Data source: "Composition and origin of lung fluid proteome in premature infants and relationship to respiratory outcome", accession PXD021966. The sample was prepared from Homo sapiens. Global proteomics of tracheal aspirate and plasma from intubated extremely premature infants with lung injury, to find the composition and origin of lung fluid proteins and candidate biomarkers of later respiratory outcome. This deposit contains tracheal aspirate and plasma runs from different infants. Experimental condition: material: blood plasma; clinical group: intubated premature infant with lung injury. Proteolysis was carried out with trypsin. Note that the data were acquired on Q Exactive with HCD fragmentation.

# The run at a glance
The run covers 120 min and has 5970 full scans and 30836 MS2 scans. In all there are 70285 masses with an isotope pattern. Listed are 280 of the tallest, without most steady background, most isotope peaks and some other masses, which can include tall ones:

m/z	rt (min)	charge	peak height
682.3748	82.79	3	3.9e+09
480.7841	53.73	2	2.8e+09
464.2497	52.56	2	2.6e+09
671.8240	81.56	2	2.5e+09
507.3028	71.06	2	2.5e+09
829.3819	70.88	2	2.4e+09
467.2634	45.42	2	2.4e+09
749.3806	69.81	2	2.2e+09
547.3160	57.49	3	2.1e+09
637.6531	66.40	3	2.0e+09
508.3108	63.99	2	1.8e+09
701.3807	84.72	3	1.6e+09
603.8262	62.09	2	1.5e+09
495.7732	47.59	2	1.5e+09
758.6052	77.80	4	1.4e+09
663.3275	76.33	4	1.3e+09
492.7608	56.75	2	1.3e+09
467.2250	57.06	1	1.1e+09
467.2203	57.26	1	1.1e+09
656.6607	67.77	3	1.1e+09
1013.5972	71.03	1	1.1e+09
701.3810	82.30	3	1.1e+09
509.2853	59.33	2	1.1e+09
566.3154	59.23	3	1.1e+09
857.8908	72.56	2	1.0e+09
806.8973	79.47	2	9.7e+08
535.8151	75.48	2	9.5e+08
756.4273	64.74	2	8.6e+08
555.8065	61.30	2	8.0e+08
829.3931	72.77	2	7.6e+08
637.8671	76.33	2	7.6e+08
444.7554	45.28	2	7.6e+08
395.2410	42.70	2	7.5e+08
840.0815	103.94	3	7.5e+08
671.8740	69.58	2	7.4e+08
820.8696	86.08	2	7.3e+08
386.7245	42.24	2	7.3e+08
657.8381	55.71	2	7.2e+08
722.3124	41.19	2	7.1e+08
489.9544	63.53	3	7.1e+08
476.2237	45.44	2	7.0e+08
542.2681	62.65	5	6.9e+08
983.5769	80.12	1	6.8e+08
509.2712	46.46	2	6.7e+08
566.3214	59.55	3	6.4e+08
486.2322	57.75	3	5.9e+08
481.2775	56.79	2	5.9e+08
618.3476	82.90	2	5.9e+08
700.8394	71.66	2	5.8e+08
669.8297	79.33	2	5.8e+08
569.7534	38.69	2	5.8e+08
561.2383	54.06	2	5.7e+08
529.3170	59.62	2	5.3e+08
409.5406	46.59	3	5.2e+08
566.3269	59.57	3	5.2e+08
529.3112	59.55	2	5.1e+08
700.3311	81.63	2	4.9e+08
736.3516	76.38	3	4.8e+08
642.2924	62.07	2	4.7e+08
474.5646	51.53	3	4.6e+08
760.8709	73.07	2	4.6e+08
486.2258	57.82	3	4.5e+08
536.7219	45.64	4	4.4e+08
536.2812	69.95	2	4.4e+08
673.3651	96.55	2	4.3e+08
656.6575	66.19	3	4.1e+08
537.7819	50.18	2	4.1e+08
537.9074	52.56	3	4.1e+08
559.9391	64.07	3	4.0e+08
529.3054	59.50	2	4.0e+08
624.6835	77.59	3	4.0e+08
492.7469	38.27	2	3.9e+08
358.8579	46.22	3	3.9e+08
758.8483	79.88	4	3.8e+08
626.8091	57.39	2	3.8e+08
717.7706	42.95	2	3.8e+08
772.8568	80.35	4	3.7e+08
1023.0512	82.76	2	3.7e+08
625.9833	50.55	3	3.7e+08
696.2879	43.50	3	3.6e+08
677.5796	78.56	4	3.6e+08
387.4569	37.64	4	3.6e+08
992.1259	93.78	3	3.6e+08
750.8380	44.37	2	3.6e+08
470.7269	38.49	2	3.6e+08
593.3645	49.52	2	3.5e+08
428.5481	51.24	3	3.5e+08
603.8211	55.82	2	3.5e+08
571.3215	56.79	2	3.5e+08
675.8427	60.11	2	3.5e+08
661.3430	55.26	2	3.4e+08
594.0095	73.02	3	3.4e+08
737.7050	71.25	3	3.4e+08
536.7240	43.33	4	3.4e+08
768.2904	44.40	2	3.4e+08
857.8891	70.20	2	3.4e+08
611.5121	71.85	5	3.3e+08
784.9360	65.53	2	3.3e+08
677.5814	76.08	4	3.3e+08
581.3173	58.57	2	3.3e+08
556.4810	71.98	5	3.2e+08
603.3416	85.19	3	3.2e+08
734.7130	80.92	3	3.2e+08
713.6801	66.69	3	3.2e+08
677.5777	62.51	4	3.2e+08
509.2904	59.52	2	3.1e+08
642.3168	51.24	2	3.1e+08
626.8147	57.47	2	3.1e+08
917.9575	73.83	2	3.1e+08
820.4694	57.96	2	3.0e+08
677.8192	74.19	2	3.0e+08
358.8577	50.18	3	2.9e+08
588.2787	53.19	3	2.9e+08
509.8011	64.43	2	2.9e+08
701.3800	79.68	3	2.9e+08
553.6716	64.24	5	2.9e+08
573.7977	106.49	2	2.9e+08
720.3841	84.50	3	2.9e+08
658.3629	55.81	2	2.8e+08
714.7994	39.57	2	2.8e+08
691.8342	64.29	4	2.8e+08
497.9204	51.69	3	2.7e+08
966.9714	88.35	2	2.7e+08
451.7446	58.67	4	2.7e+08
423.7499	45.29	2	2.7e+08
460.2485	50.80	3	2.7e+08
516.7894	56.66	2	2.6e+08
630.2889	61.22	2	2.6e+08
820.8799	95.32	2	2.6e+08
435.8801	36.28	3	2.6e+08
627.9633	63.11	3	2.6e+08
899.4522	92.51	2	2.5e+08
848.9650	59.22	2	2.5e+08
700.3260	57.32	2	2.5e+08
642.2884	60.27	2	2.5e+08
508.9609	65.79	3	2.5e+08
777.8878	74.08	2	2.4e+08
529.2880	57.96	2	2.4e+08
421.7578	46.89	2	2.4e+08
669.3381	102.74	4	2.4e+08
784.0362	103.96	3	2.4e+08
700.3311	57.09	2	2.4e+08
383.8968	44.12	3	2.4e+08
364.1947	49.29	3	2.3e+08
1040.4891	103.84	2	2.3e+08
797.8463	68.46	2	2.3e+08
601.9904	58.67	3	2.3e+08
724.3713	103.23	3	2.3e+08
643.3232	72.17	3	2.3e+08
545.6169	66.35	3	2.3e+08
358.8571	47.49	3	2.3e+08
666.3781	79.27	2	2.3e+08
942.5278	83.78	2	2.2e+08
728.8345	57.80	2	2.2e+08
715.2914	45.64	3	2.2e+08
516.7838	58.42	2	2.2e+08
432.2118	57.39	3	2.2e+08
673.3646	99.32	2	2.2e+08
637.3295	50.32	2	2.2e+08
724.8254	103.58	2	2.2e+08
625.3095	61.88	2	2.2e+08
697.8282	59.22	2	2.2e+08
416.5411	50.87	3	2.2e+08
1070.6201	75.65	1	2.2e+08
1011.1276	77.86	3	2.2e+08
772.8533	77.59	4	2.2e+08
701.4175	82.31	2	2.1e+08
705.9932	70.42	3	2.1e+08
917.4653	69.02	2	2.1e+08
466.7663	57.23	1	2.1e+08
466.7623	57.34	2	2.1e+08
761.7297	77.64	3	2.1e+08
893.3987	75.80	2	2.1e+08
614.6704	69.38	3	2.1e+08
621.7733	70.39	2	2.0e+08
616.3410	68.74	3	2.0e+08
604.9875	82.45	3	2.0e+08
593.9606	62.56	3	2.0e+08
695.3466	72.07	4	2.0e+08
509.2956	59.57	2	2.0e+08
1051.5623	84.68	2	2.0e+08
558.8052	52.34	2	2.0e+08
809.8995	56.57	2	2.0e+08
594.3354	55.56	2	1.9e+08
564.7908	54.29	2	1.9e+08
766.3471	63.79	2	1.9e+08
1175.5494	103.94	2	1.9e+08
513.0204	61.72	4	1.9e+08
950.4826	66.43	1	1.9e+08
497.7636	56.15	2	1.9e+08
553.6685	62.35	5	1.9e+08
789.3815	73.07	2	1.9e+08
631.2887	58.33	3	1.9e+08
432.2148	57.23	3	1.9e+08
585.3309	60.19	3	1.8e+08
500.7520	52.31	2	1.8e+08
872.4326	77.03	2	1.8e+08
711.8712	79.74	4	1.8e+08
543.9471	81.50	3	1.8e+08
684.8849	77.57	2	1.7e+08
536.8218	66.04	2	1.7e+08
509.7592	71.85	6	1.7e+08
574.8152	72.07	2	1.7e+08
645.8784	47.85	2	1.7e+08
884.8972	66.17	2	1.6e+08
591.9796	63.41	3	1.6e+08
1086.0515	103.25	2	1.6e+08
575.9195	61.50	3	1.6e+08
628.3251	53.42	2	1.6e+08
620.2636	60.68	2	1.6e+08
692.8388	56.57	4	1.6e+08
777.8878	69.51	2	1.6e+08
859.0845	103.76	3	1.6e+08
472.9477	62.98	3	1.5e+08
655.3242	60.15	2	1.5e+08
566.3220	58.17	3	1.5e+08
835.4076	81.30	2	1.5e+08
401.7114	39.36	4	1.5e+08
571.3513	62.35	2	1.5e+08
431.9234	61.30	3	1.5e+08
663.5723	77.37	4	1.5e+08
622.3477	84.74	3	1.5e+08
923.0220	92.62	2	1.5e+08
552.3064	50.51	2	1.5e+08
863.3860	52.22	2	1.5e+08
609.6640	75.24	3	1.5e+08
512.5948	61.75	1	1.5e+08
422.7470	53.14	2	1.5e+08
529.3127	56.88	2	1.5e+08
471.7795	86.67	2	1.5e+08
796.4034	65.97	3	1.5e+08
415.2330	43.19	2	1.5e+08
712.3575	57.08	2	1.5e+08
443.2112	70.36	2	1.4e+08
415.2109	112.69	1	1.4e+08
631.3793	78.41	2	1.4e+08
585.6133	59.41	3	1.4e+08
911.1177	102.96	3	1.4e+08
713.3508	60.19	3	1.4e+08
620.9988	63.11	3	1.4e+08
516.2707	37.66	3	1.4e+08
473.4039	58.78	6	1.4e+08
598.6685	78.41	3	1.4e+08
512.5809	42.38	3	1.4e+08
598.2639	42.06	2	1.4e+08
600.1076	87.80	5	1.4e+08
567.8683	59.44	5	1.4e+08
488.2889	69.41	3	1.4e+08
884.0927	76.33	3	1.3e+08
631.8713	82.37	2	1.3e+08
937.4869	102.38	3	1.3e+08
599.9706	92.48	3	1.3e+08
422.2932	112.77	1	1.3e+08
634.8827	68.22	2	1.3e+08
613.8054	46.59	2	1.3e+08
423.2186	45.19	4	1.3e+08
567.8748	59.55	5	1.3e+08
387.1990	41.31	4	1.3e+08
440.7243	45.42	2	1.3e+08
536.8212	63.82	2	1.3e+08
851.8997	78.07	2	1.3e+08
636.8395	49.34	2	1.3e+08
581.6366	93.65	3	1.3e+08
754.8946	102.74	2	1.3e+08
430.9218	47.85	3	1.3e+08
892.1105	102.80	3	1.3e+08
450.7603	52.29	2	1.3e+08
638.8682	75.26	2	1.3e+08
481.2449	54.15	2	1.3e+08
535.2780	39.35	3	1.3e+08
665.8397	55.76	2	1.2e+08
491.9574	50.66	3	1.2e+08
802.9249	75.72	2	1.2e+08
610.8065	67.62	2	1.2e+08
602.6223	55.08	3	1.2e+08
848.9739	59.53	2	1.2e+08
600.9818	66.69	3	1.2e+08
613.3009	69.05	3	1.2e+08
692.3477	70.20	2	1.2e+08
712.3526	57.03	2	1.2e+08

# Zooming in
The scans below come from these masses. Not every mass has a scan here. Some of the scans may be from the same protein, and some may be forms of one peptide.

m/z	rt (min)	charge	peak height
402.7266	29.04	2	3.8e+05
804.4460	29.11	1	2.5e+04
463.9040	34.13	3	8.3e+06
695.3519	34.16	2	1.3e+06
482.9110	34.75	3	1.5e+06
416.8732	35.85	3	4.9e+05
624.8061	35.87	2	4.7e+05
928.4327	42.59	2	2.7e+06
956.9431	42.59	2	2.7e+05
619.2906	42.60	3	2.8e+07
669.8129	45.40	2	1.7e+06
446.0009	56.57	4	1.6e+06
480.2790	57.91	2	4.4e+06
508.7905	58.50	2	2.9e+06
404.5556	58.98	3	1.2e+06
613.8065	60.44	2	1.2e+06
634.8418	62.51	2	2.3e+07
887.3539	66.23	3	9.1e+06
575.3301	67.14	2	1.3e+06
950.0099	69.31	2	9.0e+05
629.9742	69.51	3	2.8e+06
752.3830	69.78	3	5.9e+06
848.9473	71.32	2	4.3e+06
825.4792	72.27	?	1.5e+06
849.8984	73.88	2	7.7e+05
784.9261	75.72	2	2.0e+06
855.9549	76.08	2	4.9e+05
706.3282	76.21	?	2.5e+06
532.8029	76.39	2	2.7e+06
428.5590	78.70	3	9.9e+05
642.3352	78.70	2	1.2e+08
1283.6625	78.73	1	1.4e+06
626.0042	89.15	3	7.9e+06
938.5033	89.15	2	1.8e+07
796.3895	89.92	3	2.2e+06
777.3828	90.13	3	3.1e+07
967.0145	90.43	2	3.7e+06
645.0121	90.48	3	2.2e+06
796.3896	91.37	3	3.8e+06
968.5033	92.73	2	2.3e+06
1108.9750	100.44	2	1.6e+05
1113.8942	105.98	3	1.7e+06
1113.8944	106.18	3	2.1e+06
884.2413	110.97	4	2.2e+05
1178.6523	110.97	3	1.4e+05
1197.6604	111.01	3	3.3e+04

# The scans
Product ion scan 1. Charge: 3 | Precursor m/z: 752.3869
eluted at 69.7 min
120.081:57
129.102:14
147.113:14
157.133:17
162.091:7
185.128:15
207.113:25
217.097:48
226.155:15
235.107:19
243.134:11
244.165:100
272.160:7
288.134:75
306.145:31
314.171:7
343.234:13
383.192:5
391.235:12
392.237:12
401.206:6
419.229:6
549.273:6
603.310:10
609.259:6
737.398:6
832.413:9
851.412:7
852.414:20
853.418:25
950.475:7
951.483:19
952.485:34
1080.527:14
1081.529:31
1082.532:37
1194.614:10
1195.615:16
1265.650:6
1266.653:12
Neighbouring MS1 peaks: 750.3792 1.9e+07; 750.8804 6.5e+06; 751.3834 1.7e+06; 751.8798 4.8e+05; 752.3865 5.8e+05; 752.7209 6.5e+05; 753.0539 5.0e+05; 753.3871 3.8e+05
ID: VPVAVQGEDTVQSLTQGD(cam)GVAK, probability 0.35
Source protein: Complement C3 (C3, P01024), if the peptide is right
Labelled peaks:
129.102	y1-H2O+
147.113	y1+
603.310	y6+
832.413	y8+

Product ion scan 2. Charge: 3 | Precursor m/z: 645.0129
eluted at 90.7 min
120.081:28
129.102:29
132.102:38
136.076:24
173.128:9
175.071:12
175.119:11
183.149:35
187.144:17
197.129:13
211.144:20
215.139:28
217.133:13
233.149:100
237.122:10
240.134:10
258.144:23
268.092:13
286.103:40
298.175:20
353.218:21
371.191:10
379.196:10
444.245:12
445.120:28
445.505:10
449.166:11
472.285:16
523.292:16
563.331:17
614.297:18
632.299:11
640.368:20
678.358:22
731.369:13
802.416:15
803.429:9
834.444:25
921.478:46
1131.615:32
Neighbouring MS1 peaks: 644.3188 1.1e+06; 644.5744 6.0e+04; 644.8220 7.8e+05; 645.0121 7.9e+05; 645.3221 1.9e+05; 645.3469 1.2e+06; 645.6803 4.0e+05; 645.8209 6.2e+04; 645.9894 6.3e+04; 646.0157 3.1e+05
ID: (cam)-VTLTC(cam)VAPLSGVDFQLR, probability 0.70
Source protein: Alpha-1B-glycoprotein (A1BG, P04217), if the peptide is right
Labelled peaks:
120.081	F immonium
129.102	a1+
175.119	y1+
240.134	b2-H2O+
258.144	b2+
298.175	internal PLS
353.218	b3-H2O+
563.331	y4+
614.297	b5-H2O+
632.299	b5+
678.358	y5+
731.369	b6+
802.416	b7+
834.444	y7+
921.478	y8+
1131.615	y10+

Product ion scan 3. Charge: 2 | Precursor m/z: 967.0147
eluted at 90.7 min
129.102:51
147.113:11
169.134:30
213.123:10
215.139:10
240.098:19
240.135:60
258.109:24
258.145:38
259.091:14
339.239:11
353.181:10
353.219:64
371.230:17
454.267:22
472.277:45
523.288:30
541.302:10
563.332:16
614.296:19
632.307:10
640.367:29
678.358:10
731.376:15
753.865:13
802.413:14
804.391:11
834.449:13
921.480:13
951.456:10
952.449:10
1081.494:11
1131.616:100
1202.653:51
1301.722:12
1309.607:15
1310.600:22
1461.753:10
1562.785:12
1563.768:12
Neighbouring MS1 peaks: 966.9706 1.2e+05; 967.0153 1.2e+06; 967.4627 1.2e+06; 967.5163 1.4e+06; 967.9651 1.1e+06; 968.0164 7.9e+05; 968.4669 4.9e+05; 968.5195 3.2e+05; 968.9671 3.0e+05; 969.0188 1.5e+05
ID: (cam)-VTLTC(cam)VAPLSGVDFQLR, probability 0.75
Source protein: Alpha-1B-glycoprotein (A1BG, P04217), if the peptide is right
Labelled peaks:
129.102	a1+
215.139	internal TL
240.135	b2-H2O+
258.145	b2+
353.219	b3-H2O+
371.230	b3+
454.267	b4-H2O+
472.277	b4+
563.332	y4+
614.296	b5-H2O+
632.307	b5+
678.358	y5+
731.376	b6+
802.413	b7+
834.449	y7+
921.480	y8+
1131.616	y10+
1202.653	y11+
1301.722	y12+
1461.753	y13+

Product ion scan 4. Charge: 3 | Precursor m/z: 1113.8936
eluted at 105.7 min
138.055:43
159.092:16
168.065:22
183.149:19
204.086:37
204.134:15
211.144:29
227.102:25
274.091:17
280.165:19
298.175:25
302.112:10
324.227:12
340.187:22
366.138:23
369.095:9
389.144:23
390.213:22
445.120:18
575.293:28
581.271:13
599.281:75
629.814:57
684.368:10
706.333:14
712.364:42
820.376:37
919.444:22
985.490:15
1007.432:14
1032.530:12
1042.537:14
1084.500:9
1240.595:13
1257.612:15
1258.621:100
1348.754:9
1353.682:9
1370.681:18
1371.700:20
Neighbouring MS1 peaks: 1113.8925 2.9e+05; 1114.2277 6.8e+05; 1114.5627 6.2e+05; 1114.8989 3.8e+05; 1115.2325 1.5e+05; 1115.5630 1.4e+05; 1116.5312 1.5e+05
ID: none found

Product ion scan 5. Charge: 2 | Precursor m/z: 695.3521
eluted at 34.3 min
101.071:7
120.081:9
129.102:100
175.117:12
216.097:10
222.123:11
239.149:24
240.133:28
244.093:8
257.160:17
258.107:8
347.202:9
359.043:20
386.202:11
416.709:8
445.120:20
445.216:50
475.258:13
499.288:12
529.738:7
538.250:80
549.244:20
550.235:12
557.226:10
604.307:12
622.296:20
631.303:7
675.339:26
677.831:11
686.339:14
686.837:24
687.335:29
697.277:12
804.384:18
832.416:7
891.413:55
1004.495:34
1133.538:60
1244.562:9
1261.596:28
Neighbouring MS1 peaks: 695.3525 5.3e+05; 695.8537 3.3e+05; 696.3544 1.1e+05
ID: KQELSEAEQATR, probability 0.99
Source protein: Complement C3 (C3, P01024)
Labelled peaks:
101.071	Q immonium
175.117	y1+
239.149	b2-H2O+
240.133	b2-NH3+
257.160	b2+
258.107	internal QE
347.202	y3+
386.202	b3+
475.258	y4+
499.288	b4+
604.307	y5+
622.296	y11-H2O++
631.303	y11++
675.339	y6+
686.339	p-H2O++
686.837	p-NH3++
687.335	p-NH3++ M+1
804.384	y7+
891.413	y8+
1004.495	y9+
1133.538	y10+
1244.562	y11-NH3+
1261.596	y11+

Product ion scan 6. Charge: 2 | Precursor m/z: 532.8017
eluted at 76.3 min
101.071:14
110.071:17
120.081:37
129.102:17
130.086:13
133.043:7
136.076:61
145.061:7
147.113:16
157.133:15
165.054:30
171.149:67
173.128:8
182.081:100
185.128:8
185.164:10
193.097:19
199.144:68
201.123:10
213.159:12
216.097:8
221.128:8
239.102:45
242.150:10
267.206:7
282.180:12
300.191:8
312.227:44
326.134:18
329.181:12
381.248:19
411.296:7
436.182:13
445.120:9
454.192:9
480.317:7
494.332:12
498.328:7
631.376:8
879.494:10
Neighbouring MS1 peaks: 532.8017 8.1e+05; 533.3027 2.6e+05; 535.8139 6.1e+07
ID: VVLVSLQSGY, probability 0.99
Source protein: Complement C3 (C3, P01024)
Labelled peaks:
101.071	Q immonium
136.076	Y immonium
145.061	internal SG
171.149	a2+
173.128	internal SL-CO
182.081	y1+
185.164	internal VL-CO
199.144	b2+
201.123	internal SL
213.159	internal VL
216.097	internal QS
239.102	y2+
242.150	internal LQ
282.180	internal LVS-H2O
300.191	internal LVS
312.227	b3+
326.134	y3+
329.181	internal SLQ
411.296	b4+
436.182	y4-H2O+
454.192	y4+
480.317	b5-H2O+
498.328	b5+

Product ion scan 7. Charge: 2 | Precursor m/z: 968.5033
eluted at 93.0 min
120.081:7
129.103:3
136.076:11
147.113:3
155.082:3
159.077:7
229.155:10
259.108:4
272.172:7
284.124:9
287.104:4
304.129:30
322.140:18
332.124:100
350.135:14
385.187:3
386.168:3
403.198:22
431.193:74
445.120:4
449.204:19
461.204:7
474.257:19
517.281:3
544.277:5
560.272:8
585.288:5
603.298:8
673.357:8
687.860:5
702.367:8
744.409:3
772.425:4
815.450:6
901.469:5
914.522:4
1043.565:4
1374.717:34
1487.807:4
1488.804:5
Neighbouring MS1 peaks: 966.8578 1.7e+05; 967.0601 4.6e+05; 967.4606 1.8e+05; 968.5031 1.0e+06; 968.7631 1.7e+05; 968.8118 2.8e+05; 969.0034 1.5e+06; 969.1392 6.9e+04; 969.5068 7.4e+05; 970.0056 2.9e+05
ID: E(cam)YVLPSFEVIVEPTEK, probability 0.45 / (cam)-EYVLPSFEVIVEPTEK, probability 0.20
These differ only in where the modification sits.
Source protein: Complement C3 (C3, P01024), if the peptide is right
Labelled peaks, assuming the first:
120.081	F immonium
129.103	y1-H2O+
136.076	Y immonium
147.113	y1+
159.077	a1+
322.140	a2+
332.124	b2-H2O+
350.135	b2+
431.193	b3-H2O+
449.204	b3+
461.204	internal PSFE
474.257	y4+
544.277	b4-H2O+
560.272	internal PSFEV
585.288	y5-H2O+
603.298	y5+
673.357	internal PSFEVI
687.860	y12++
702.367	y6+
744.409	y13++
815.450	y7+
914.522	y8+
1043.565	y9+
1374.717	y12+
1487.807	y13+
1488.804	y13+ M+1

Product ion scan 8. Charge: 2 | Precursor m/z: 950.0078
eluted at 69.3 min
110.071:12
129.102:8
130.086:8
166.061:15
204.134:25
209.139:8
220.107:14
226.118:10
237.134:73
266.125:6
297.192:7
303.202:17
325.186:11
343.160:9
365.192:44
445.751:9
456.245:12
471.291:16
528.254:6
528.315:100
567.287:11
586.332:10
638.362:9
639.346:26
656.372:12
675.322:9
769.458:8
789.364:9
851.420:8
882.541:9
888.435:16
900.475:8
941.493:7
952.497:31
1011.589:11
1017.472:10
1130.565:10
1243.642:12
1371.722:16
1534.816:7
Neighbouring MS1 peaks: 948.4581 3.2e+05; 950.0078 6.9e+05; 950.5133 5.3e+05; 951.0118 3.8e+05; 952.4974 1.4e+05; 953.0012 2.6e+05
ID: unknown

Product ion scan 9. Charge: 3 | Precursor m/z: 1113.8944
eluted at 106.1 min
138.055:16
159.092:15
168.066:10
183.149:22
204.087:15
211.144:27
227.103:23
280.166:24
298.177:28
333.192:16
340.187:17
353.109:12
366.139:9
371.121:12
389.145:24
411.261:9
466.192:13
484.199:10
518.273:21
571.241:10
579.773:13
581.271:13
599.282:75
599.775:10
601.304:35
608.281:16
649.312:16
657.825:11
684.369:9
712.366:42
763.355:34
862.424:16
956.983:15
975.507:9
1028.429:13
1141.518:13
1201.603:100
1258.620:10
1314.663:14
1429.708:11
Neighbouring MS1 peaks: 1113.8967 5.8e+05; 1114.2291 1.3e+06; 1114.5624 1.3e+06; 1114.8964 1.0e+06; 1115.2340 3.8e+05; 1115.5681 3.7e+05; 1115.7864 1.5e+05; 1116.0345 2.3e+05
ID: QD(cam)SLSSQNQLGVLPLSWDIPELVNMGQWK, probability 0.20 / (cam)-QDSLSSQNQLGVLPLSWDIPELVNMGQWK, probability 0.10
These differ only in where the modification sits.
Source protein: Complement C3 (C3, P01024), if the peptide is right
Labelled peaks, assuming the first:
159.092	W immonium
183.149	internal LP-CO
211.144	internal LP
227.103	internal PE
280.166	internal PLS-H2O
298.177	internal PLS
333.192	y2+
340.187	internal IPE
371.121	b3-NH3+
389.145	internal SWD
411.261	internal LPLS
484.199	b4-NH3+
518.273	y4+
571.241	b5-NH3+
599.282	internal PLSWD
601.304	y10++
649.312	y5+
712.366	internal PLSWDI
763.355	y6+
862.424	y7+
956.983	y16++
975.507	y8+
1028.429	b9-NH3+
1141.518	b10-NH3+
1201.603	y10+
1429.708	y12+

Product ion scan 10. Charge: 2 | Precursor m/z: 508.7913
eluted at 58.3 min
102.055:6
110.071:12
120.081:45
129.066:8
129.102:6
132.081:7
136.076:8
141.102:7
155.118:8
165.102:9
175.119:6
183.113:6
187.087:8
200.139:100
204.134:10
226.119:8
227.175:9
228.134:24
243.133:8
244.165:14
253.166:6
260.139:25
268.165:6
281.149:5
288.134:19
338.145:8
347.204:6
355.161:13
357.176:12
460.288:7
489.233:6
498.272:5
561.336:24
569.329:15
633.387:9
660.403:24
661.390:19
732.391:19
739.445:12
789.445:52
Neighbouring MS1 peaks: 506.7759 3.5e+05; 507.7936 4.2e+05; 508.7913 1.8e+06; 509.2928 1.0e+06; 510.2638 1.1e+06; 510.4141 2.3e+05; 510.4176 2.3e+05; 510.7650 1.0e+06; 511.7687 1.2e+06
ID: (cam)-GLEVTITAR, probability 0.70
Source protein: Complement C3 (C3, P01024), if the peptide is right
Labelled peaks:
102.055	E immonium
175.119	y1+
200.139	a2+
228.134	b2+
243.133	internal LE
347.204	y3+
357.176	b3+
460.288	y4+
561.336	y5+
660.403	y6+
789.445	y7+

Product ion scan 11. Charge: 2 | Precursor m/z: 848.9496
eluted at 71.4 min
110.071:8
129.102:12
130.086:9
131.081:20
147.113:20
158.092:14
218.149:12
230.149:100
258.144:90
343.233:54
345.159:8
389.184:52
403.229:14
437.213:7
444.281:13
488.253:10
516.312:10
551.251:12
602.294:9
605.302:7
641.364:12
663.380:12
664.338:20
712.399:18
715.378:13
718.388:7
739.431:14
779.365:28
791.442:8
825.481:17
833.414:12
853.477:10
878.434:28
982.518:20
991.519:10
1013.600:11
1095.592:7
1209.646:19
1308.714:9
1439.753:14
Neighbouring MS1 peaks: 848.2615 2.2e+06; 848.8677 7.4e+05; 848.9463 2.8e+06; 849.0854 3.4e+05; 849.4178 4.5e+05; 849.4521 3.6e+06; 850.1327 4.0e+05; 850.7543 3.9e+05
ID: (cam)-TVMVNIENPEGIPVK, probability 0.65
Source protein: Complement C3 (C3, P01024), if the peptide is right
Labelled peaks:
129.102	y1-H2O+
130.086	y1-NH3+
131.081	a1+
147.113	y1+
230.149	a2+
258.144	b2+
343.233	y3+
345.159	internal MVN
389.184	b3+
488.253	b4+
602.294	b5+
715.378	b6+
739.431	y7+
853.477	y8+
982.518	y9+
1095.592	y10+
1209.646	y11+
1308.714	y12+
1439.753	y13+

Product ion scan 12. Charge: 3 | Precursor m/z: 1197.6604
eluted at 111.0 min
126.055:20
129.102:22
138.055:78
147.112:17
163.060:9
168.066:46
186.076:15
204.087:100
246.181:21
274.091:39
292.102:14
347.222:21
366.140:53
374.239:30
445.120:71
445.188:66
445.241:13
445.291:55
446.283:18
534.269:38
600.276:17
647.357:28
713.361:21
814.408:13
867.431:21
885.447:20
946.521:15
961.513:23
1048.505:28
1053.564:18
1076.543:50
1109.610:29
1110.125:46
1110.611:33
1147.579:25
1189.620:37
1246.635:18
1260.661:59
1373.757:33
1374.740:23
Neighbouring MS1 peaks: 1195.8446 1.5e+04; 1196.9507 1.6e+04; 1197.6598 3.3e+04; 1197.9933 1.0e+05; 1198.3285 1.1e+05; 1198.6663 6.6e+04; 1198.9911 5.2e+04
ID: (cam)-APSTWLTAYVVKVFSLAVNLIAIDSQVLC(cam)GAVK, probability 0.55
Source protein: Complement C3 (C3, P01024), if the peptide is right
Labelled peaks:
129.102	y1-H2O+
147.112	y1+
246.181	y2+
374.239	y4+
534.269	y5+
600.276	b5+
647.357	y6+
713.361	b6+
814.408	b7+
867.431	b8-H2O+
885.447	b8+
946.521	b17++
961.513	y9+
1048.505	b9+
1076.543	y10+
1109.610	b20++
1147.579	b10+
1189.620	y11+
1246.635	b11+
1260.661	y12+
1373.757	y13+
1374.740	b12+

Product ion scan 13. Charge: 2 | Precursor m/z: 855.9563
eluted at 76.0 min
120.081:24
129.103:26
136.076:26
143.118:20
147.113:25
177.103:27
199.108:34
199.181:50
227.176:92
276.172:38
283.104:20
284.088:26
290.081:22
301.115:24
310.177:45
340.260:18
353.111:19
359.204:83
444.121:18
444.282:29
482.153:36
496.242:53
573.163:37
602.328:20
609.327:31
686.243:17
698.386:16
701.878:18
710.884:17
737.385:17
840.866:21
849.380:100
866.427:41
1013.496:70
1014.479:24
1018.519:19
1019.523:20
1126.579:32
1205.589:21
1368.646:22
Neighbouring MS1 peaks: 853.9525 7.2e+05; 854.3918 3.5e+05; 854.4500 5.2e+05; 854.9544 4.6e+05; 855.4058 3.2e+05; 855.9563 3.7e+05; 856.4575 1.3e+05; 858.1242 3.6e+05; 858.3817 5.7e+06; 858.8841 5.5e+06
ID: (cam)-FVTVQATFGTQVVEK, probability 0.25 / FHRASVLFANEKYK isolated at M+1, probability 0.15
The fragments do not clearly separate these candidates.
Source protein: Complement C3 (C3, P01024), if the peptide is right
Labelled peaks, assuming the first:
120.081	F immonium
129.103	y1-H2O+
147.113	y1+
177.103	a1+
276.172	a2+

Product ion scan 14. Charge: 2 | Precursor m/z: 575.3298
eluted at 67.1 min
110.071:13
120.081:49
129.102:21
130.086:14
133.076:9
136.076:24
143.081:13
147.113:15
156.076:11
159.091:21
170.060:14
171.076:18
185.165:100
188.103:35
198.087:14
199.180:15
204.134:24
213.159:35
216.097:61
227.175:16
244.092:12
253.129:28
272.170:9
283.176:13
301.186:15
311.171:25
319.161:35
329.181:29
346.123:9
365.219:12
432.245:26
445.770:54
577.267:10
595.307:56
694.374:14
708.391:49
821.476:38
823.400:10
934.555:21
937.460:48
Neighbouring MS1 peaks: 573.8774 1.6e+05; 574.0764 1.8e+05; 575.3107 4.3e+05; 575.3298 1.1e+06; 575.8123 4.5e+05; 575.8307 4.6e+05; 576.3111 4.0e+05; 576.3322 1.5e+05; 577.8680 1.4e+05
ID: NTLIIYLD(cam)K, probability 0.75
Source protein: Complement C3 (C3, P01024), if the peptide is right
Labelled peaks:
129.102	y1-H2O+
130.086	y1-NH3+
136.076	Y immonium
147.113	y1+
188.103	a2+
198.087	b2-H2O+
199.180	internal LI-CO
216.097	b2+
227.175	internal LI
301.186	a3+
311.171	b3-H2O+
319.161	y2+
329.181	b3+
432.245	y3+
595.307	y4+
708.391	y5+
821.476	y6+
934.555	y7+

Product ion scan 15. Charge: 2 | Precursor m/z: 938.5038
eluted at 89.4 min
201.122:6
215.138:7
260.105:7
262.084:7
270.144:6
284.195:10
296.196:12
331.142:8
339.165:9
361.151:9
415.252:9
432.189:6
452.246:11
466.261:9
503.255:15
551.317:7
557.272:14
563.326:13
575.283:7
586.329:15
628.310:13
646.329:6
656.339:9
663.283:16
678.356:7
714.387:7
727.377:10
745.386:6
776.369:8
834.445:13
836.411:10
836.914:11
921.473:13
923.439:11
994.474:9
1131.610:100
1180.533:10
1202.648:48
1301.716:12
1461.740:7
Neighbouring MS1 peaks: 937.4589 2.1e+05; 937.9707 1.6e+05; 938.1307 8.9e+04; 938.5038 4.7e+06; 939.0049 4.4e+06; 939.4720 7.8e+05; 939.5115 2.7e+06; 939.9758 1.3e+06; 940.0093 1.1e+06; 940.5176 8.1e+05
ID: VTLTC(cam)VAPLSGVDFQLR, probability 0.99
Source protein: Alpha-1B-glycoprotein (A1BG, P04217)
Labelled peaks:
201.122	b2+
215.138	internal TL
260.105	internal C(cam)V
262.084	internal TC(cam)
296.196	b3-H2O+
331.142	internal C(cam)VA
361.151	internal TC(cam)V
415.252	b4+
432.189	internal TC(cam)VA
557.272	b5-H2O+
563.326	y4+
575.283	b5+
656.339	b6-H2O+
678.356	y5+
727.377	b7-H2O+
745.386	b7+
834.445	y7+
921.473	y8+
1131.610	y10+
1202.648	y11+
1301.716	y12+
1461.740	y13+

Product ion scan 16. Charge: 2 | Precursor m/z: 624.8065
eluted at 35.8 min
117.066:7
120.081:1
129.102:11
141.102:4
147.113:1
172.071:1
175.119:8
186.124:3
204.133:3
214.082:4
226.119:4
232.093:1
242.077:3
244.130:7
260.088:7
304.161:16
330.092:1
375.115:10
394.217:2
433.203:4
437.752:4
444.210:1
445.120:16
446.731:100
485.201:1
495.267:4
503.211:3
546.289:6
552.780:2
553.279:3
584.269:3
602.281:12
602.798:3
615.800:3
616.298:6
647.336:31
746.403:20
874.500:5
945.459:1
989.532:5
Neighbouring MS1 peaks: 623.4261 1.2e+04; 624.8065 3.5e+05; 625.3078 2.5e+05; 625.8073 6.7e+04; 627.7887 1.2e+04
ID: (cam)-SDDKVTLEER, probability 0.85
Source protein: Complement C3 (C3, P01024)
Labelled peaks:
117.066	a1+
175.119	y1+
232.093	a2+
242.077	b2-H2O+
244.130	internal DK
260.088	b2+
304.161	y2+
375.115	b3+
433.203	y3+
437.752	y7++
485.201	b4-H2O+
495.267	y8++
503.211	b4+
546.289	y4+
552.780	y9++
584.269	b5-H2O+
602.281	b5+
615.800	p-H2O++
616.298	p-NH3++
647.336	y5+
746.403	y6+
874.500	y7+
945.459	b8+
989.532	y8+

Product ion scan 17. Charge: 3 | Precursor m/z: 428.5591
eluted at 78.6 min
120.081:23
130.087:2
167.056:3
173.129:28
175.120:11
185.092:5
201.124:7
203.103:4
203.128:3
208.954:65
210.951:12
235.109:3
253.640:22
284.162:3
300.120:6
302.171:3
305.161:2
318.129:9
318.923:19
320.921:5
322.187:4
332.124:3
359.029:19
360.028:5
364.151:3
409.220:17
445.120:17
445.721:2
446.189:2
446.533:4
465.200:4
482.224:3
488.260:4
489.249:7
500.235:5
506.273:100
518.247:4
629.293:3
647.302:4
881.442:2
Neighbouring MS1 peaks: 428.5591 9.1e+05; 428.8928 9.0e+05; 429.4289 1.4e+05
ID: SITTDFIPSFR, probability 0.99
Source protein: Complement C3 (C3, P01024)
Labelled peaks:
120.081	F immonium
173.129	a2+
175.120	y1+
185.092	internal PS
201.124	b2+
203.103	internal TT
235.109	internal SF
253.640	y4++
284.162	b3-H2O+
300.120	internal TTD-H2O
302.171	b3+
305.161	y2-NH3+
318.129	internal TTD
322.187	y2+
364.151	internal TDF
409.220	y3+
465.200	internal TTDF
488.260	y4-H2O+
489.249	y4-NH3+
500.235	b5-H2O+
506.273	y4+
518.247	b5+
647.302	b6-H2O+

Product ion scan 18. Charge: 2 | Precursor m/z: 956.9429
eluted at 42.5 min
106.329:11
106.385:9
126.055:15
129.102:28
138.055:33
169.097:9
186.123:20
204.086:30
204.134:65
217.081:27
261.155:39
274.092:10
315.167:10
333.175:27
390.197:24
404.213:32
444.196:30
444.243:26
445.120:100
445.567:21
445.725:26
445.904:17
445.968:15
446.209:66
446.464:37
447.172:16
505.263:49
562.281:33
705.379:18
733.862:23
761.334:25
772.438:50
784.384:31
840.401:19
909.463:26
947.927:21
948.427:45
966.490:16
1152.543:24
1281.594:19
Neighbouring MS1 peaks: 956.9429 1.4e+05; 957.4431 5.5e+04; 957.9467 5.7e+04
ID: SEETK(cam)ENEGFTVTAEGK, probability 0.75
Source protein: Complement C3 (C3, P01024), if the peptide is right
Labelled peaks:
129.102	y1-H2O+
186.123	y2-H2O+
204.134	y2+
217.081	b2+
315.167	y3-H2O+
333.175	y3+
404.213	y4+
447.172	b4+
505.263	y5+
705.379	y7+
733.862	y13++
761.334	b6+
784.384	y14++
840.401	y15-NH3++
909.463	y9+
947.927	p-H2O++
948.427	p-NH3++
1152.543	y11+
1281.594	y12+

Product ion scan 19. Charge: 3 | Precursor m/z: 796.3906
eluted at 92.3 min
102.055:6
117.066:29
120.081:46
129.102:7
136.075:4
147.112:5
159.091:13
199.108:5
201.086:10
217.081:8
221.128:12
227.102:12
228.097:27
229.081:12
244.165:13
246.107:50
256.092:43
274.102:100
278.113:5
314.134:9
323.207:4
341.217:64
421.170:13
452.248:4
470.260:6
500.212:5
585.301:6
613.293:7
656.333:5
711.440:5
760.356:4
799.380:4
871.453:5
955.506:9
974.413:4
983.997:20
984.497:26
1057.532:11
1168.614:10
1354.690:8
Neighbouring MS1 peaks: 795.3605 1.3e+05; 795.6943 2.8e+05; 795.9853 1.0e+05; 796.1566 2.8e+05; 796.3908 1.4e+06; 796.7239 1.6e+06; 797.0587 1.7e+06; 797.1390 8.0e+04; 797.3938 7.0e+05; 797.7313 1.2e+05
ID: (cam)-SEFPESWLWNVEDLKEPPK, probability 0.70
Source protein: Complement C3 (C3, P01024), if the peptide is right
Labelled peaks:
102.055	E immonium
117.066	a1+
120.081	F immonium
129.102	y1-H2O+
147.112	y1+
159.091	W immonium
199.108	internal PE-CO
217.081	internal ES
227.102	internal PE
244.165	y2+
246.107	a2+
256.092	b2-H2O+
274.102	b2+
314.134	internal PES
323.207	y3-H2O+
341.217	y3+
421.170	b3+
452.248	y4-H2O+
470.260	y4+
500.212	b4-H2O+
613.293	internal PESWL
656.333	y16+++
711.440	y6+
799.380	internal PESWLW
955.506	y8+
983.997	y16++
984.497	y16++ M+1
1057.532	y17++
1168.614	y10+
1354.690	y11+

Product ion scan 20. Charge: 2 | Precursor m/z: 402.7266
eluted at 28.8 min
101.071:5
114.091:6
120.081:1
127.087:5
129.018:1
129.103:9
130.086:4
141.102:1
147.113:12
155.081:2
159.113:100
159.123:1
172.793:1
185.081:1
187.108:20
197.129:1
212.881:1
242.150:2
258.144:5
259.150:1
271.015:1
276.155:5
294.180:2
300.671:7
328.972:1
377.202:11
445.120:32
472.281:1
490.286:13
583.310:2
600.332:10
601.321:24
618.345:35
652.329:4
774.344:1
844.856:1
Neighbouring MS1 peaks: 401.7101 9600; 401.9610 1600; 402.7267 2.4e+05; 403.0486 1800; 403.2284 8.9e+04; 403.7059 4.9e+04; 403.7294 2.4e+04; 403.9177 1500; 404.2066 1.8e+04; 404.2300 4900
ID: SVQLTEK, probability 0.99
Source protein: Complement C3 (C3, P01024)
Labelled peaks:
101.071	Q immonium
129.103	y1-H2O+
130.086	y1-NH3+
147.113	y1+
159.113	a2+
187.108	b2+
242.150	internal QL
258.144	y2-H2O+
276.155	y2+
300.671	y5-H2O++
377.202	y3+
472.281	y4-H2O+
490.286	y4+
600.332	y5-H2O+
601.321	y5-NH3+
618.345	y5+

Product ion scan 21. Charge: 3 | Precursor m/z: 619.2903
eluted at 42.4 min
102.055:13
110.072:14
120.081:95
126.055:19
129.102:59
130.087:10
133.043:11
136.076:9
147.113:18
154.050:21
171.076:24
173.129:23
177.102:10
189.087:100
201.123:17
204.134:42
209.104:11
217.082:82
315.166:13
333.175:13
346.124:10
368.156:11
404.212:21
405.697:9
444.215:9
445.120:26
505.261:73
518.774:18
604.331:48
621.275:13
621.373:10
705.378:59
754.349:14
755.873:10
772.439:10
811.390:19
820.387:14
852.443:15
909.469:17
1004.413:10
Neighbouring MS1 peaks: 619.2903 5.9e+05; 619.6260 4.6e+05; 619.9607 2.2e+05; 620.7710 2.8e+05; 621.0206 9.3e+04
ID: SEETKENEGFTVTAEGK, probability 0.99
Source protein: Complement C3 (C3, P01024)
Labelled peaks:
102.055	E immonium
120.081	F immonium
129.102	y1-H2O+
130.087	y1-NH3+
147.113	y1+
173.129	internal TV-CO
189.087	a2+
201.123	internal TV
204.134	y2+
217.082	b2+
315.166	y3-H2O+
333.175	y3+
346.124	b3+
404.212	y4+
505.261	y5+
604.331	y6+
705.378	y7+
755.873	y14++
811.390	y15-H2O++
820.387	y15++
852.443	y8+
909.469	y9+
1004.413	b9+

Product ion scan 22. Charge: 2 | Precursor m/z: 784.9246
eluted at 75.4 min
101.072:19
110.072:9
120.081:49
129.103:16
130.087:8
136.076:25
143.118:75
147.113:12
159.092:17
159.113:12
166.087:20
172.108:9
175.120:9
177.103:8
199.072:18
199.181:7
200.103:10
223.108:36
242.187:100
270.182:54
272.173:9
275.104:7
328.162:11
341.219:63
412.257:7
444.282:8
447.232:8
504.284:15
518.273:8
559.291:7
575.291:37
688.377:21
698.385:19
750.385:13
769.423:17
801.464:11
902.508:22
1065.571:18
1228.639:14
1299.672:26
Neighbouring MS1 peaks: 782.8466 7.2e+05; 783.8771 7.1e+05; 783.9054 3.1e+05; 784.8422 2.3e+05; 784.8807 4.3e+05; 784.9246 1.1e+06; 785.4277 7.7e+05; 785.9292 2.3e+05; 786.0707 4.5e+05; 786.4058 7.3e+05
ID: (cam)-LVAYYTLIGASGQR, probability 0.70
Source protein: Complement C3 (C3, P01024), if the peptide is right
Labelled peaks:
101.072	Q immonium
136.076	Y immonium
143.118	a1+
175.120	y1+
242.187	a2+
270.182	b2+
341.219	b3+
447.232	y4+
504.284	b4+
518.273	y5+
575.291	y6+
688.377	y7+
750.385	b6-H2O+
801.464	y8+
902.508	y9+
1065.571	y10+
1228.639	y11+
1299.672	y12+

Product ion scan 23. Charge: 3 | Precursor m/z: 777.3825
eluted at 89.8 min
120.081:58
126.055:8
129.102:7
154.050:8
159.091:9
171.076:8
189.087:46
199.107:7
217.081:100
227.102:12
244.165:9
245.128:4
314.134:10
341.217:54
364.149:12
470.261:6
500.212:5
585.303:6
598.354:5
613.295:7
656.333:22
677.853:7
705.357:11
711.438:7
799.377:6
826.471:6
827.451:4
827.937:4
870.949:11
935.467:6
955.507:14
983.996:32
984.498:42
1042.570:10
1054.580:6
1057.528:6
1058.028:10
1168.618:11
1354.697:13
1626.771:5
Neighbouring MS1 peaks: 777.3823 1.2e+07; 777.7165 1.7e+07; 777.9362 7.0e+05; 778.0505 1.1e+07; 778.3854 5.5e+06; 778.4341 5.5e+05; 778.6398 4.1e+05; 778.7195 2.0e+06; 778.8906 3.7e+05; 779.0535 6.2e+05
ID: SEFPESWLWNVEDLKEPPK, probability 0.99
Source protein: Complement C3 (C3, P01024)
Labelled peaks:
120.081	F immonium
129.102	y1-H2O+
159.091	W immonium
189.087	a2+
199.107	internal PE-CO
217.081	b2+
227.102	internal PE
244.165	y2+
245.128	internal FP
314.134	internal PES
341.217	y3+
364.149	b3+
470.261	y4+
500.212	internal PESW
598.354	y5+
613.295	internal PESWL
656.333	y16+++
677.853	y11++
705.357	y17+++
711.438	y6+
799.377	internal PESWLW
826.471	y7+
870.949	y14++
935.467	y15++
955.507	y8+
983.996	y16++
984.498	y16++ M+1
1054.580	y9+
1057.528	y17++
1058.028	y17++ M+1
1168.618	y10+
1354.697	y11+

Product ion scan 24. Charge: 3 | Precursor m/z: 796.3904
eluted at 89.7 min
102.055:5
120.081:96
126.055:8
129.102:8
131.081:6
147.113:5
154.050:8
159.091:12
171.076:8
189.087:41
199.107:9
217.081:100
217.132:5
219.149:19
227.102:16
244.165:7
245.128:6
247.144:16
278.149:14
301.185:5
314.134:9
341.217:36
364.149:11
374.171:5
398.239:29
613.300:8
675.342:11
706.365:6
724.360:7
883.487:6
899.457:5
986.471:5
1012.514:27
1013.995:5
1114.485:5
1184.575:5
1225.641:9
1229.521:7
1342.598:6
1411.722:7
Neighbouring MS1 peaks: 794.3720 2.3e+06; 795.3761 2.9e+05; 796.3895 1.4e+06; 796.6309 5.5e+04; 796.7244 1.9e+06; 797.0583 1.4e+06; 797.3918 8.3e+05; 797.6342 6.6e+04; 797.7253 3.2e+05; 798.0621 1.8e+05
ID: SEFPESWLWNVEDLKE(cam)PPK, probability 0.25 / SEFPESWLWNVED(cam)LKEPPK, probability 0.25 / SEFPESWLWNVEDLK(cam)EPPK, probability 0.20
These differ only in where the modification sits.
Source protein: Complement C3 (C3, P01024), if the peptide is right
Labelled peaks, assuming the first:
102.055	E immonium
120.081	F immonium
129.102	y1-H2O+
147.113	y1+
159.091	W immonium
189.087	a2+
199.107	internal PE-CO
217.081	b2+
217.132	internal FP-CO
227.102	internal PE
244.165	y2+
245.128	internal FP
314.134	internal PES
341.217	y3+
364.149	b3+
374.171	internal EFP
613.300	internal PESWL
675.342	y16+++
706.365	y11++
724.360	y17+++
883.487	y7+
899.457	y14++
1225.641	y10+
1411.722	y11+

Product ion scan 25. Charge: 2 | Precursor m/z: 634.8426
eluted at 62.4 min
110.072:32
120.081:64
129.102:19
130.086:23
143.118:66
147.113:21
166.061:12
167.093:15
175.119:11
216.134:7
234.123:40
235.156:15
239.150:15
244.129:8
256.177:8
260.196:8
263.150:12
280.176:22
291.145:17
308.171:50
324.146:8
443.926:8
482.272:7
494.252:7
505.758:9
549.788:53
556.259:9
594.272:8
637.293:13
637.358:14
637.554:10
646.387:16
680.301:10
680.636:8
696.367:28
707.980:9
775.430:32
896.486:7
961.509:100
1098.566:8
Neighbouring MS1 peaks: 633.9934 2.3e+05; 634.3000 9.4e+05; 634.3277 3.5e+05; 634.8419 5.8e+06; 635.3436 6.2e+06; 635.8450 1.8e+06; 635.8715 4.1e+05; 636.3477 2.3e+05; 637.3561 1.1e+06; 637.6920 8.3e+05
ID: (cam)-IHWESASLLR, probability 0.75
Source protein: Complement C3 (C3, P01024), if the peptide is right
Labelled peaks:
110.072	H immonium
143.118	a1+
175.119	y1+
308.171	b2+
324.146	internal HW
494.252	b3+
549.788	y9++
646.387	y6+
775.430	y7+
961.509	y8+
1098.566	y9+

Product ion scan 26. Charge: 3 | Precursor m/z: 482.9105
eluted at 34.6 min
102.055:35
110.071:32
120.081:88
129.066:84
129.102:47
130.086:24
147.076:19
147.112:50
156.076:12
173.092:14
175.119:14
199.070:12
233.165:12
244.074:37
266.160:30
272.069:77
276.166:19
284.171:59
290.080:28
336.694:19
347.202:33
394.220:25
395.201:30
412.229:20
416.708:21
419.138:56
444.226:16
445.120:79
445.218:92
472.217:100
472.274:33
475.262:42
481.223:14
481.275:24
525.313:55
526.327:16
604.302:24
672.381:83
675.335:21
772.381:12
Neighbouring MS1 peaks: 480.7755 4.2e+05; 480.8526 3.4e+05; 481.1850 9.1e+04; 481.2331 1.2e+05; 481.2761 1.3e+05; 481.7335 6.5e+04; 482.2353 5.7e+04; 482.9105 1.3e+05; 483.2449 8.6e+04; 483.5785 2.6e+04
Against scan 5, the neutral mass is about 57.02 Da heavier. Shared peaks include that scan's y1+, y3+, y4+, y5+ and y6+.
ID: KQELSE(cam)AEQATR, probability 0.50 / KQE(cam)LSEAEQATR, probability 0.20
These differ only in where the modification sits.
Source protein: Complement C3 (C3, P01024), if the peptide is right
Labelled peaks, assuming the first:
102.055	E immonium
120.081	b2-H2O++
175.119	y1+
276.166	y2+
347.202	y3+
475.262	y4+
481.275	b4-H2O+
604.302	y5+
675.335	y6+
772.381	b6+

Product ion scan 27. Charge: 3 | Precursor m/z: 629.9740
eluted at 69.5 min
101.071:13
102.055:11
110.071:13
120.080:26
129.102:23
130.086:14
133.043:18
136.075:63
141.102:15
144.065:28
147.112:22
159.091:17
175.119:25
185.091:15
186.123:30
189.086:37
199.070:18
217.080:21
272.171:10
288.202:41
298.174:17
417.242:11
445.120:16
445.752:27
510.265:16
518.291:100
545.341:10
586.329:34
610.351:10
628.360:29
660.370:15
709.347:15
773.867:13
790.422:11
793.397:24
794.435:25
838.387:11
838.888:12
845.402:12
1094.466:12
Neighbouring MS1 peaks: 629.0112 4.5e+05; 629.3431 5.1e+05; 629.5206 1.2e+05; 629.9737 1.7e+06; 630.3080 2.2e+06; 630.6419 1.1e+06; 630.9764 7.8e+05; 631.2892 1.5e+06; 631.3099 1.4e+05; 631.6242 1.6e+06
ID: (cam)-KVFLDC(cam)C(cam)NYITELR, probability 0.60 / K(cam)VFLDC(cam)C(cam)NYITELR, probability 0.20
These differ only in where the modification sits.
Source protein: Complement C3 (C3, P01024), if the peptide is right
Labelled peaks, assuming the first:
102.055	E immonium
120.080	F immonium
133.043	C(cam) immonium
136.075	Y immonium
175.119	y1+
186.123	b1+
288.202	y2+
417.242	y3+
518.291	y4+
545.341	b4+
660.370	b5+
794.435	y6+
1094.466	b8+

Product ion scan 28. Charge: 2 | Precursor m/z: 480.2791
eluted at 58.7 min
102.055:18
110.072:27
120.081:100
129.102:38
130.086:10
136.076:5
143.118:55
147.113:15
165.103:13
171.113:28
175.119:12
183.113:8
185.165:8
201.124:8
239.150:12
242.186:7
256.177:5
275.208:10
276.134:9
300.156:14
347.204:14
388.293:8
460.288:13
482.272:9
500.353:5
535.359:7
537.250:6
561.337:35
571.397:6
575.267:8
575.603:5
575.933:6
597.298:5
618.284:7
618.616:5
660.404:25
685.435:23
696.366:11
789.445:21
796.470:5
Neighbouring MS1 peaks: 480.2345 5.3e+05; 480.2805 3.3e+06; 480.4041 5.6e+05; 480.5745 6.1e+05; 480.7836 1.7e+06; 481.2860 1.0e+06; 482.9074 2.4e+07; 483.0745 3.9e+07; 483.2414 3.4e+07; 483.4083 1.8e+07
ID: GLEVTITAR, probability 0.99
Source protein: Complement C3 (C3, P01024)
Labelled peaks:
102.055	E immonium
143.118	a2+
171.113	b2+
175.119	y1+
300.156	b3+
347.204	y3+
460.288	y4+
561.337	y5+
660.404	y6+
789.445	y7+

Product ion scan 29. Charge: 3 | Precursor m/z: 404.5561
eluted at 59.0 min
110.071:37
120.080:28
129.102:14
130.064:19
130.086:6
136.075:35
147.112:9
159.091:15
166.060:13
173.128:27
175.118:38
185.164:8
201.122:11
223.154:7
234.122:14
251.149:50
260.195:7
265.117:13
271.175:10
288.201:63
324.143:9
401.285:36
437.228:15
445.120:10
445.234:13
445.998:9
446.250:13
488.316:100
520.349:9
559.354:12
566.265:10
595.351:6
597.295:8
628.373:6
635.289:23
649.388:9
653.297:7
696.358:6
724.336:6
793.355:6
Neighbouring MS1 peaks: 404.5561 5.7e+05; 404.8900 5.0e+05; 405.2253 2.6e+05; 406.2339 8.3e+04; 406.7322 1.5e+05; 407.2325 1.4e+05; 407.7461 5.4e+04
ID: IHWESASLLR, probability 0.99
Source protein: Complement C3 (C3, P01024)
Labelled peaks:
110.071	H immonium
159.091	W immonium
173.128	internal SL-CO
175.118	y1+
201.122	internal SL
223.154	a2+
251.149	b2+
271.175	y2-NH3+
288.201	y2+
324.143	internal HW
401.285	y3+
437.228	b3+
488.316	y4+
559.354	y5+
566.265	b4+
628.373	y6-H2O+
635.289	b5-H2O+
653.297	b5+
724.336	b6+
793.355	b7-H2O+

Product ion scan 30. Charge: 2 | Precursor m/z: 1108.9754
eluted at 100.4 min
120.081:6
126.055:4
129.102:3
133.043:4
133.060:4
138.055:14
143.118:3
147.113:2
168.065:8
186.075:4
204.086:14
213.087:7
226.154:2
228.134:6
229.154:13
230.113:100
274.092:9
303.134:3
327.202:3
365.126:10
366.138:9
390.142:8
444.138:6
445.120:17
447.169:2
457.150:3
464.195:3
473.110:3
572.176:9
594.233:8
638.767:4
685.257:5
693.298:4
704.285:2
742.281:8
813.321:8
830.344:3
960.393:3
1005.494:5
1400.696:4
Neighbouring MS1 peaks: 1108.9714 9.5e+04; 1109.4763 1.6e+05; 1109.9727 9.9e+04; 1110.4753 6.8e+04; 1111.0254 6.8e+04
ID: (cam)-QC(cam)QDLGAFTESMVVFGC(cam)PN, probability 0.20 / QC(cam)QD(cam)LGAFTESMVVFGC(cam)PN, probability 0.05
These differ only in where the modification sits.
Source protein: Complement C3 (C3, P01024), if the peptide is right
Labelled peaks, assuming the first:
120.081	F immonium
133.043	C(cam) immonium
133.060	y1+
213.087	y2-NH3+
230.113	y2+
365.126	internal FGC(cam)
390.142	y3+
447.169	y4+
457.150	b3-NH3+
464.195	internal VFGC(cam)
572.176	b4-NH3+
594.233	y5+
685.257	b5-NH3+
693.298	y6+
742.281	b6-NH3+
813.321	b7-NH3+
830.344	b7+
960.393	b8-NH3+

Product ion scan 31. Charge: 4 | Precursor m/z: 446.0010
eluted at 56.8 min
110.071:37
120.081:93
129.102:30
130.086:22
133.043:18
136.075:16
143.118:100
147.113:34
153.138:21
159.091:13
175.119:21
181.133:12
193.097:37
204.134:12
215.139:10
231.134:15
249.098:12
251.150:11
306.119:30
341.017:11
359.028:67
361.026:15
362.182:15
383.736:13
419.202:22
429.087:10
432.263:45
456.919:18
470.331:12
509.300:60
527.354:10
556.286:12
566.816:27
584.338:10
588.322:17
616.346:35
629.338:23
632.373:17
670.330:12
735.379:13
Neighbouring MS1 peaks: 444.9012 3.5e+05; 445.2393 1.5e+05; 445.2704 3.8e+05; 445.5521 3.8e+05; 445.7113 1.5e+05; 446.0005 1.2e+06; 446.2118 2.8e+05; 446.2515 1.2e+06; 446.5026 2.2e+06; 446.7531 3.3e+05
ID: (cam)-LELHVDGPPPRPQLR, probability 0.45 / LELH(cam)VDGPPPRPQLR, probability 0.20 / LE(cam)LHVDGPPPRPQLR, probability 0.05
These differ only in where the modification sits.
Source protein: Alpha-1B-glycoprotein (A1BG, P04217), if the peptide is right
Labelled peaks, assuming the first:
110.071	H immonium
143.118	a1+
175.119	y1+
383.736	y6++
432.263	y7++
456.919	y12+++
509.300	y9++
566.816	y10++
616.346	y11++

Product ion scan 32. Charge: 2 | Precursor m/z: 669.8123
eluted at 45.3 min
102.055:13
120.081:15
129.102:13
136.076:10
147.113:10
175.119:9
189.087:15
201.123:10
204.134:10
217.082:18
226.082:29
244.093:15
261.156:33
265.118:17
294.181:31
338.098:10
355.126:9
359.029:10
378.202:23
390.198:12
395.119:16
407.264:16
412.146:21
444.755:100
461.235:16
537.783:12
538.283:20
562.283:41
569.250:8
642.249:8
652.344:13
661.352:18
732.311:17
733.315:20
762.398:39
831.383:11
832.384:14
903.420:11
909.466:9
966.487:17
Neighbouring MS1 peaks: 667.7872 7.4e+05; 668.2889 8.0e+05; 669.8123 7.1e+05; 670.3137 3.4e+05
ID: ENEGFTVTAE(cam)GK, probability 0.70
Source protein: Complement C3 (C3, P01024), if the peptide is right
Labelled peaks:
102.055	a1+
120.081	F immonium
129.102	y1-H2O+
147.113	y1+
204.134	y2+
226.082	b2-H2O+
244.093	b2+
355.126	b3-H2O+
390.198	y3+
412.146	b4-H2O+
461.235	y4+
562.283	y5+
661.352	y6+
762.398	y7+
909.466	y8+
966.487	y9+

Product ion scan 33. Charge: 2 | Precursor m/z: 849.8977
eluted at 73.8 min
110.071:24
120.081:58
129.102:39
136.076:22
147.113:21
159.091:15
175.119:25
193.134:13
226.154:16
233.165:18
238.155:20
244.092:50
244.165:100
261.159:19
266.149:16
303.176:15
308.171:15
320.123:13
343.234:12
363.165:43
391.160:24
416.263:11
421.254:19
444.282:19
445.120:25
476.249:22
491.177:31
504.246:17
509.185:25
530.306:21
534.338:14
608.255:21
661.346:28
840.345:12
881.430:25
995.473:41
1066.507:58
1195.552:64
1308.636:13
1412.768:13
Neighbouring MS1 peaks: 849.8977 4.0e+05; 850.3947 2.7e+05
ID: AGDFLEANYM(cam)NLQR, probability 0.45
Source protein: Complement C3 (C3, P01024), if the peptide is right
Labelled peaks:
120.081	F immonium
136.076	Y immonium
175.119	y1+
233.165	internal FL-CO
244.092	b3+
261.159	internal FL
303.176	y2+
320.123	internal GDF
363.165	a4+
391.160	b4+
416.263	y3+
476.249	a5+
504.246	b5+
530.306	y4+
881.430	y6+
995.473	y7+
1066.507	y8+
1195.552	y9+
1308.636	y10+

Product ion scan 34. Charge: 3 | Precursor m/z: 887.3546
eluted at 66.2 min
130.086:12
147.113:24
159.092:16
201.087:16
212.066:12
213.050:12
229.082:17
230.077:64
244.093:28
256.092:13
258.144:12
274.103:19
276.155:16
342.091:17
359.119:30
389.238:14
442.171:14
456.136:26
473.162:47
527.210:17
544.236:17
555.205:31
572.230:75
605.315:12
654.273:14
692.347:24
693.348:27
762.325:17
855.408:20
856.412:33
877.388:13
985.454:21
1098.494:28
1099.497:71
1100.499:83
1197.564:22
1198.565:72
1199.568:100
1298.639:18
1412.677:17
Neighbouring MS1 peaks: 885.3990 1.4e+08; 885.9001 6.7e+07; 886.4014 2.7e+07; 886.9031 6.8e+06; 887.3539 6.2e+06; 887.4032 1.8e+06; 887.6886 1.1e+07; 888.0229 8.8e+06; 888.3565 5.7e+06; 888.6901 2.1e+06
ID: (cam)-DTWVEHWPEEDEC(cam)QDEENQK, probability 0.30 / D(cam)TWVEHWPEEDEC(cam)QDEENQK, probability 0.05
These differ only in where the modification sits.
Source protein: Complement C3 (C3, P01024), if the peptide is right
Labelled peaks, assuming the first:
130.086	y1-NH3+
147.113	y1+
159.092	W immonium
256.092	b2-H2O+
258.144	y2-NH3+
274.103	b2+
442.171	b3-H2O+
762.325	y6+

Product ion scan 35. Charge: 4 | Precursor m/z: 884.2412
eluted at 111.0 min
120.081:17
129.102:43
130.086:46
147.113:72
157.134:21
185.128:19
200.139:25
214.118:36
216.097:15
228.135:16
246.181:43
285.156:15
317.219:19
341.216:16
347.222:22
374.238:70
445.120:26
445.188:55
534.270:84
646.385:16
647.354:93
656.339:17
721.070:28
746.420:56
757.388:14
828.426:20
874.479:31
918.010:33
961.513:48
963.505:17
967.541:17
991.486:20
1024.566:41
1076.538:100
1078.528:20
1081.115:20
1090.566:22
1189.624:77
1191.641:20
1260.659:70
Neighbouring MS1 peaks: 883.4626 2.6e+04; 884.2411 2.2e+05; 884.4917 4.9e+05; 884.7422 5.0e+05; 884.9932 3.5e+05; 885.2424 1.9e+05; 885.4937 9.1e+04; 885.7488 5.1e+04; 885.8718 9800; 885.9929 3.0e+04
ID: APSTWLTAYVVKVFSLAVNLIAIDSQVLC(cam)GAVK, probability 0.99
Source protein: Complement C3 (C3, P01024)
Labelled peaks:
120.081	F immonium
129.102	y1-H2O+
130.086	y1-NH3+
147.113	y1+
157.134	internal LA-CO
185.128	internal LA
214.118	internal VN
216.097	internal SQ
228.135	a3+
246.181	y2+
285.156	internal AVN
317.219	y3+
341.216	internal NLI
374.238	y4+
534.270	y5+
647.354	y6+
656.339	b6+
746.420	y7+
757.388	b7+
828.426	b8+
874.479	y8+
918.010	b17++
961.513	y9+
967.541	b18++
991.486	b9+
1024.566	b19++
1076.538	y10+
1189.624	b11+
1260.659	y12+

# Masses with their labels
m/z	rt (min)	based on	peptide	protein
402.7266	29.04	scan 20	SVQLTEK	C3
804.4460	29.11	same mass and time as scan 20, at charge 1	SVQLTEK	C3
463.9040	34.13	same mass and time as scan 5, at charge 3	KQELSEAEQATR	C3
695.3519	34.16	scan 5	KQELSEAEQATR	C3
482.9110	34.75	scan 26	KQELSE(cam)AEQATR (uncertain)	C3, if the peptide is right
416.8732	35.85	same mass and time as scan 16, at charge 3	(cam)-SDDKVTLEER	C3
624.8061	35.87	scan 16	(cam)-SDDKVTLEER	C3
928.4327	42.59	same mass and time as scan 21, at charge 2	SEETKENEGFTVTAEGK	C3
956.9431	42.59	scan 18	SEETK(cam)ENEGFTVTAEGK (uncertain)	C3, if the peptide is right
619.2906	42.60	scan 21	SEETKENEGFTVTAEGK	C3
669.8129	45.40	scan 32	ENEGFTVTAE(cam)GK (uncertain)	C3, if the peptide is right
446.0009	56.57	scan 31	(cam)-LELHVDGPPPRPQLR (only a guess)	A1BG, if the peptide is right
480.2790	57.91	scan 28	GLEVTITAR	C3
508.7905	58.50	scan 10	(cam)-GLEVTITAR (uncertain)	C3, if the peptide is right
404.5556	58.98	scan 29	IHWESASLLR	C3
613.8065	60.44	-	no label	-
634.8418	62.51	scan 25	(cam)-IHWESASLLR (uncertain)	C3, if the peptide is right
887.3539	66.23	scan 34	(cam)-DTWVEHWPEEDEC(cam)QDEENQK (only a guess)	C3, if the peptide is right
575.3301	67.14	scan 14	NTLIIYLD(cam)K (uncertain)	C3, if the peptide is right
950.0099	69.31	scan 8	no label	-
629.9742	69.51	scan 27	(cam)-KVFLDC(cam)C(cam)NYITELR (uncertain)	C3, if the peptide is right
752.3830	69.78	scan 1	VPVAVQGEDTVQSLTQGD(cam)GVAK (only a guess)	C3, if the peptide is right
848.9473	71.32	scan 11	(cam)-TVMVNIENPEGIPVK (uncertain)	C3, if the peptide is right
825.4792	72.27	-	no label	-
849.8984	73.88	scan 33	AGDFLEANYM(cam)NLQR (only a guess)	C3, if the peptide is right
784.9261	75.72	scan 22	(cam)-LVAYYTLIGASGQR (uncertain)	C3, if the peptide is right
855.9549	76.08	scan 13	(cam)-FVTVQATFGTQVVEK (only a guess)	C3, if the peptide is right
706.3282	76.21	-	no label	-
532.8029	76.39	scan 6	VVLVSLQSGY	C3
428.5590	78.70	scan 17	SITTDFIPSFR	C3
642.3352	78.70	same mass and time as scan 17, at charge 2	SITTDFIPSFR	C3
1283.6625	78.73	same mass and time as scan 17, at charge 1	SITTDFIPSFR	C3
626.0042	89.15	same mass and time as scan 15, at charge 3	VTLTC(cam)VAPLSGVDFQLR	A1BG
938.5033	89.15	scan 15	VTLTC(cam)VAPLSGVDFQLR	A1BG
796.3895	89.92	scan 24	SEFPESWLWNVEDLKE(cam)PPK (only a guess)	C3, if the peptide is right
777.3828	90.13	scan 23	SEFPESWLWNVEDLKEPPK	C3
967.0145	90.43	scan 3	(cam)-VTLTC(cam)VAPLSGVDFQLR (uncertain)	A1BG, if the peptide is right
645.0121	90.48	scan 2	(cam)-VTLTC(cam)VAPLSGVDFQLR (uncertain)	A1BG, if the peptide is right
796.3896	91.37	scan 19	(cam)-SEFPESWLWNVEDLKEPPK (uncertain)	C3, if the peptide is right
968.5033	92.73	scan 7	E(cam)YVLPSFEVIVEPTEK (only a guess)	C3, if the peptide is right
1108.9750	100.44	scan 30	(cam)-QC(cam)QDLGAFTESMVVFGC(cam)PN (only a guess)	C3, if the peptide is right
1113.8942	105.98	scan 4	no label	-
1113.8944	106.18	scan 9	QD(cam)SLSSQNQLGVLPLSWDIPELVNMGQWK (only a guess)	C3, if the peptide is right
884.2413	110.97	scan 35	APSTWLTAYVVKVFSLAVNLIAIDSQVLC(cam)GAVK	C3
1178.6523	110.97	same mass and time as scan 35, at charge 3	APSTWLTAYVVKVFSLAVNLIAIDSQVLC(cam)GAVK	C3
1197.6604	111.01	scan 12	(cam)-APSTWLTAYVVKVFSLAVNLIAIDSQVLC(cam)GAVK (uncertain)	C3, if the peptide is right

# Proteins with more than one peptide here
- Scans 5, 6, 16, 17, 20, 21, 23, 28, 29 and 35: 10 peptides of Complement C3 (C3, P01024). These scans cover residues 120-129, 250-258, 428-439, 520-530, 672-678, 765-783, 1073-1105, 1311-1337 and 1523-1532 of its 1663 residues. Scans 1, 7, 9, 10, 11, 12, 13, 14, 18, 19, 22, 24, 25, 26, 27, 30, 32, 33 and 34 may belong here too.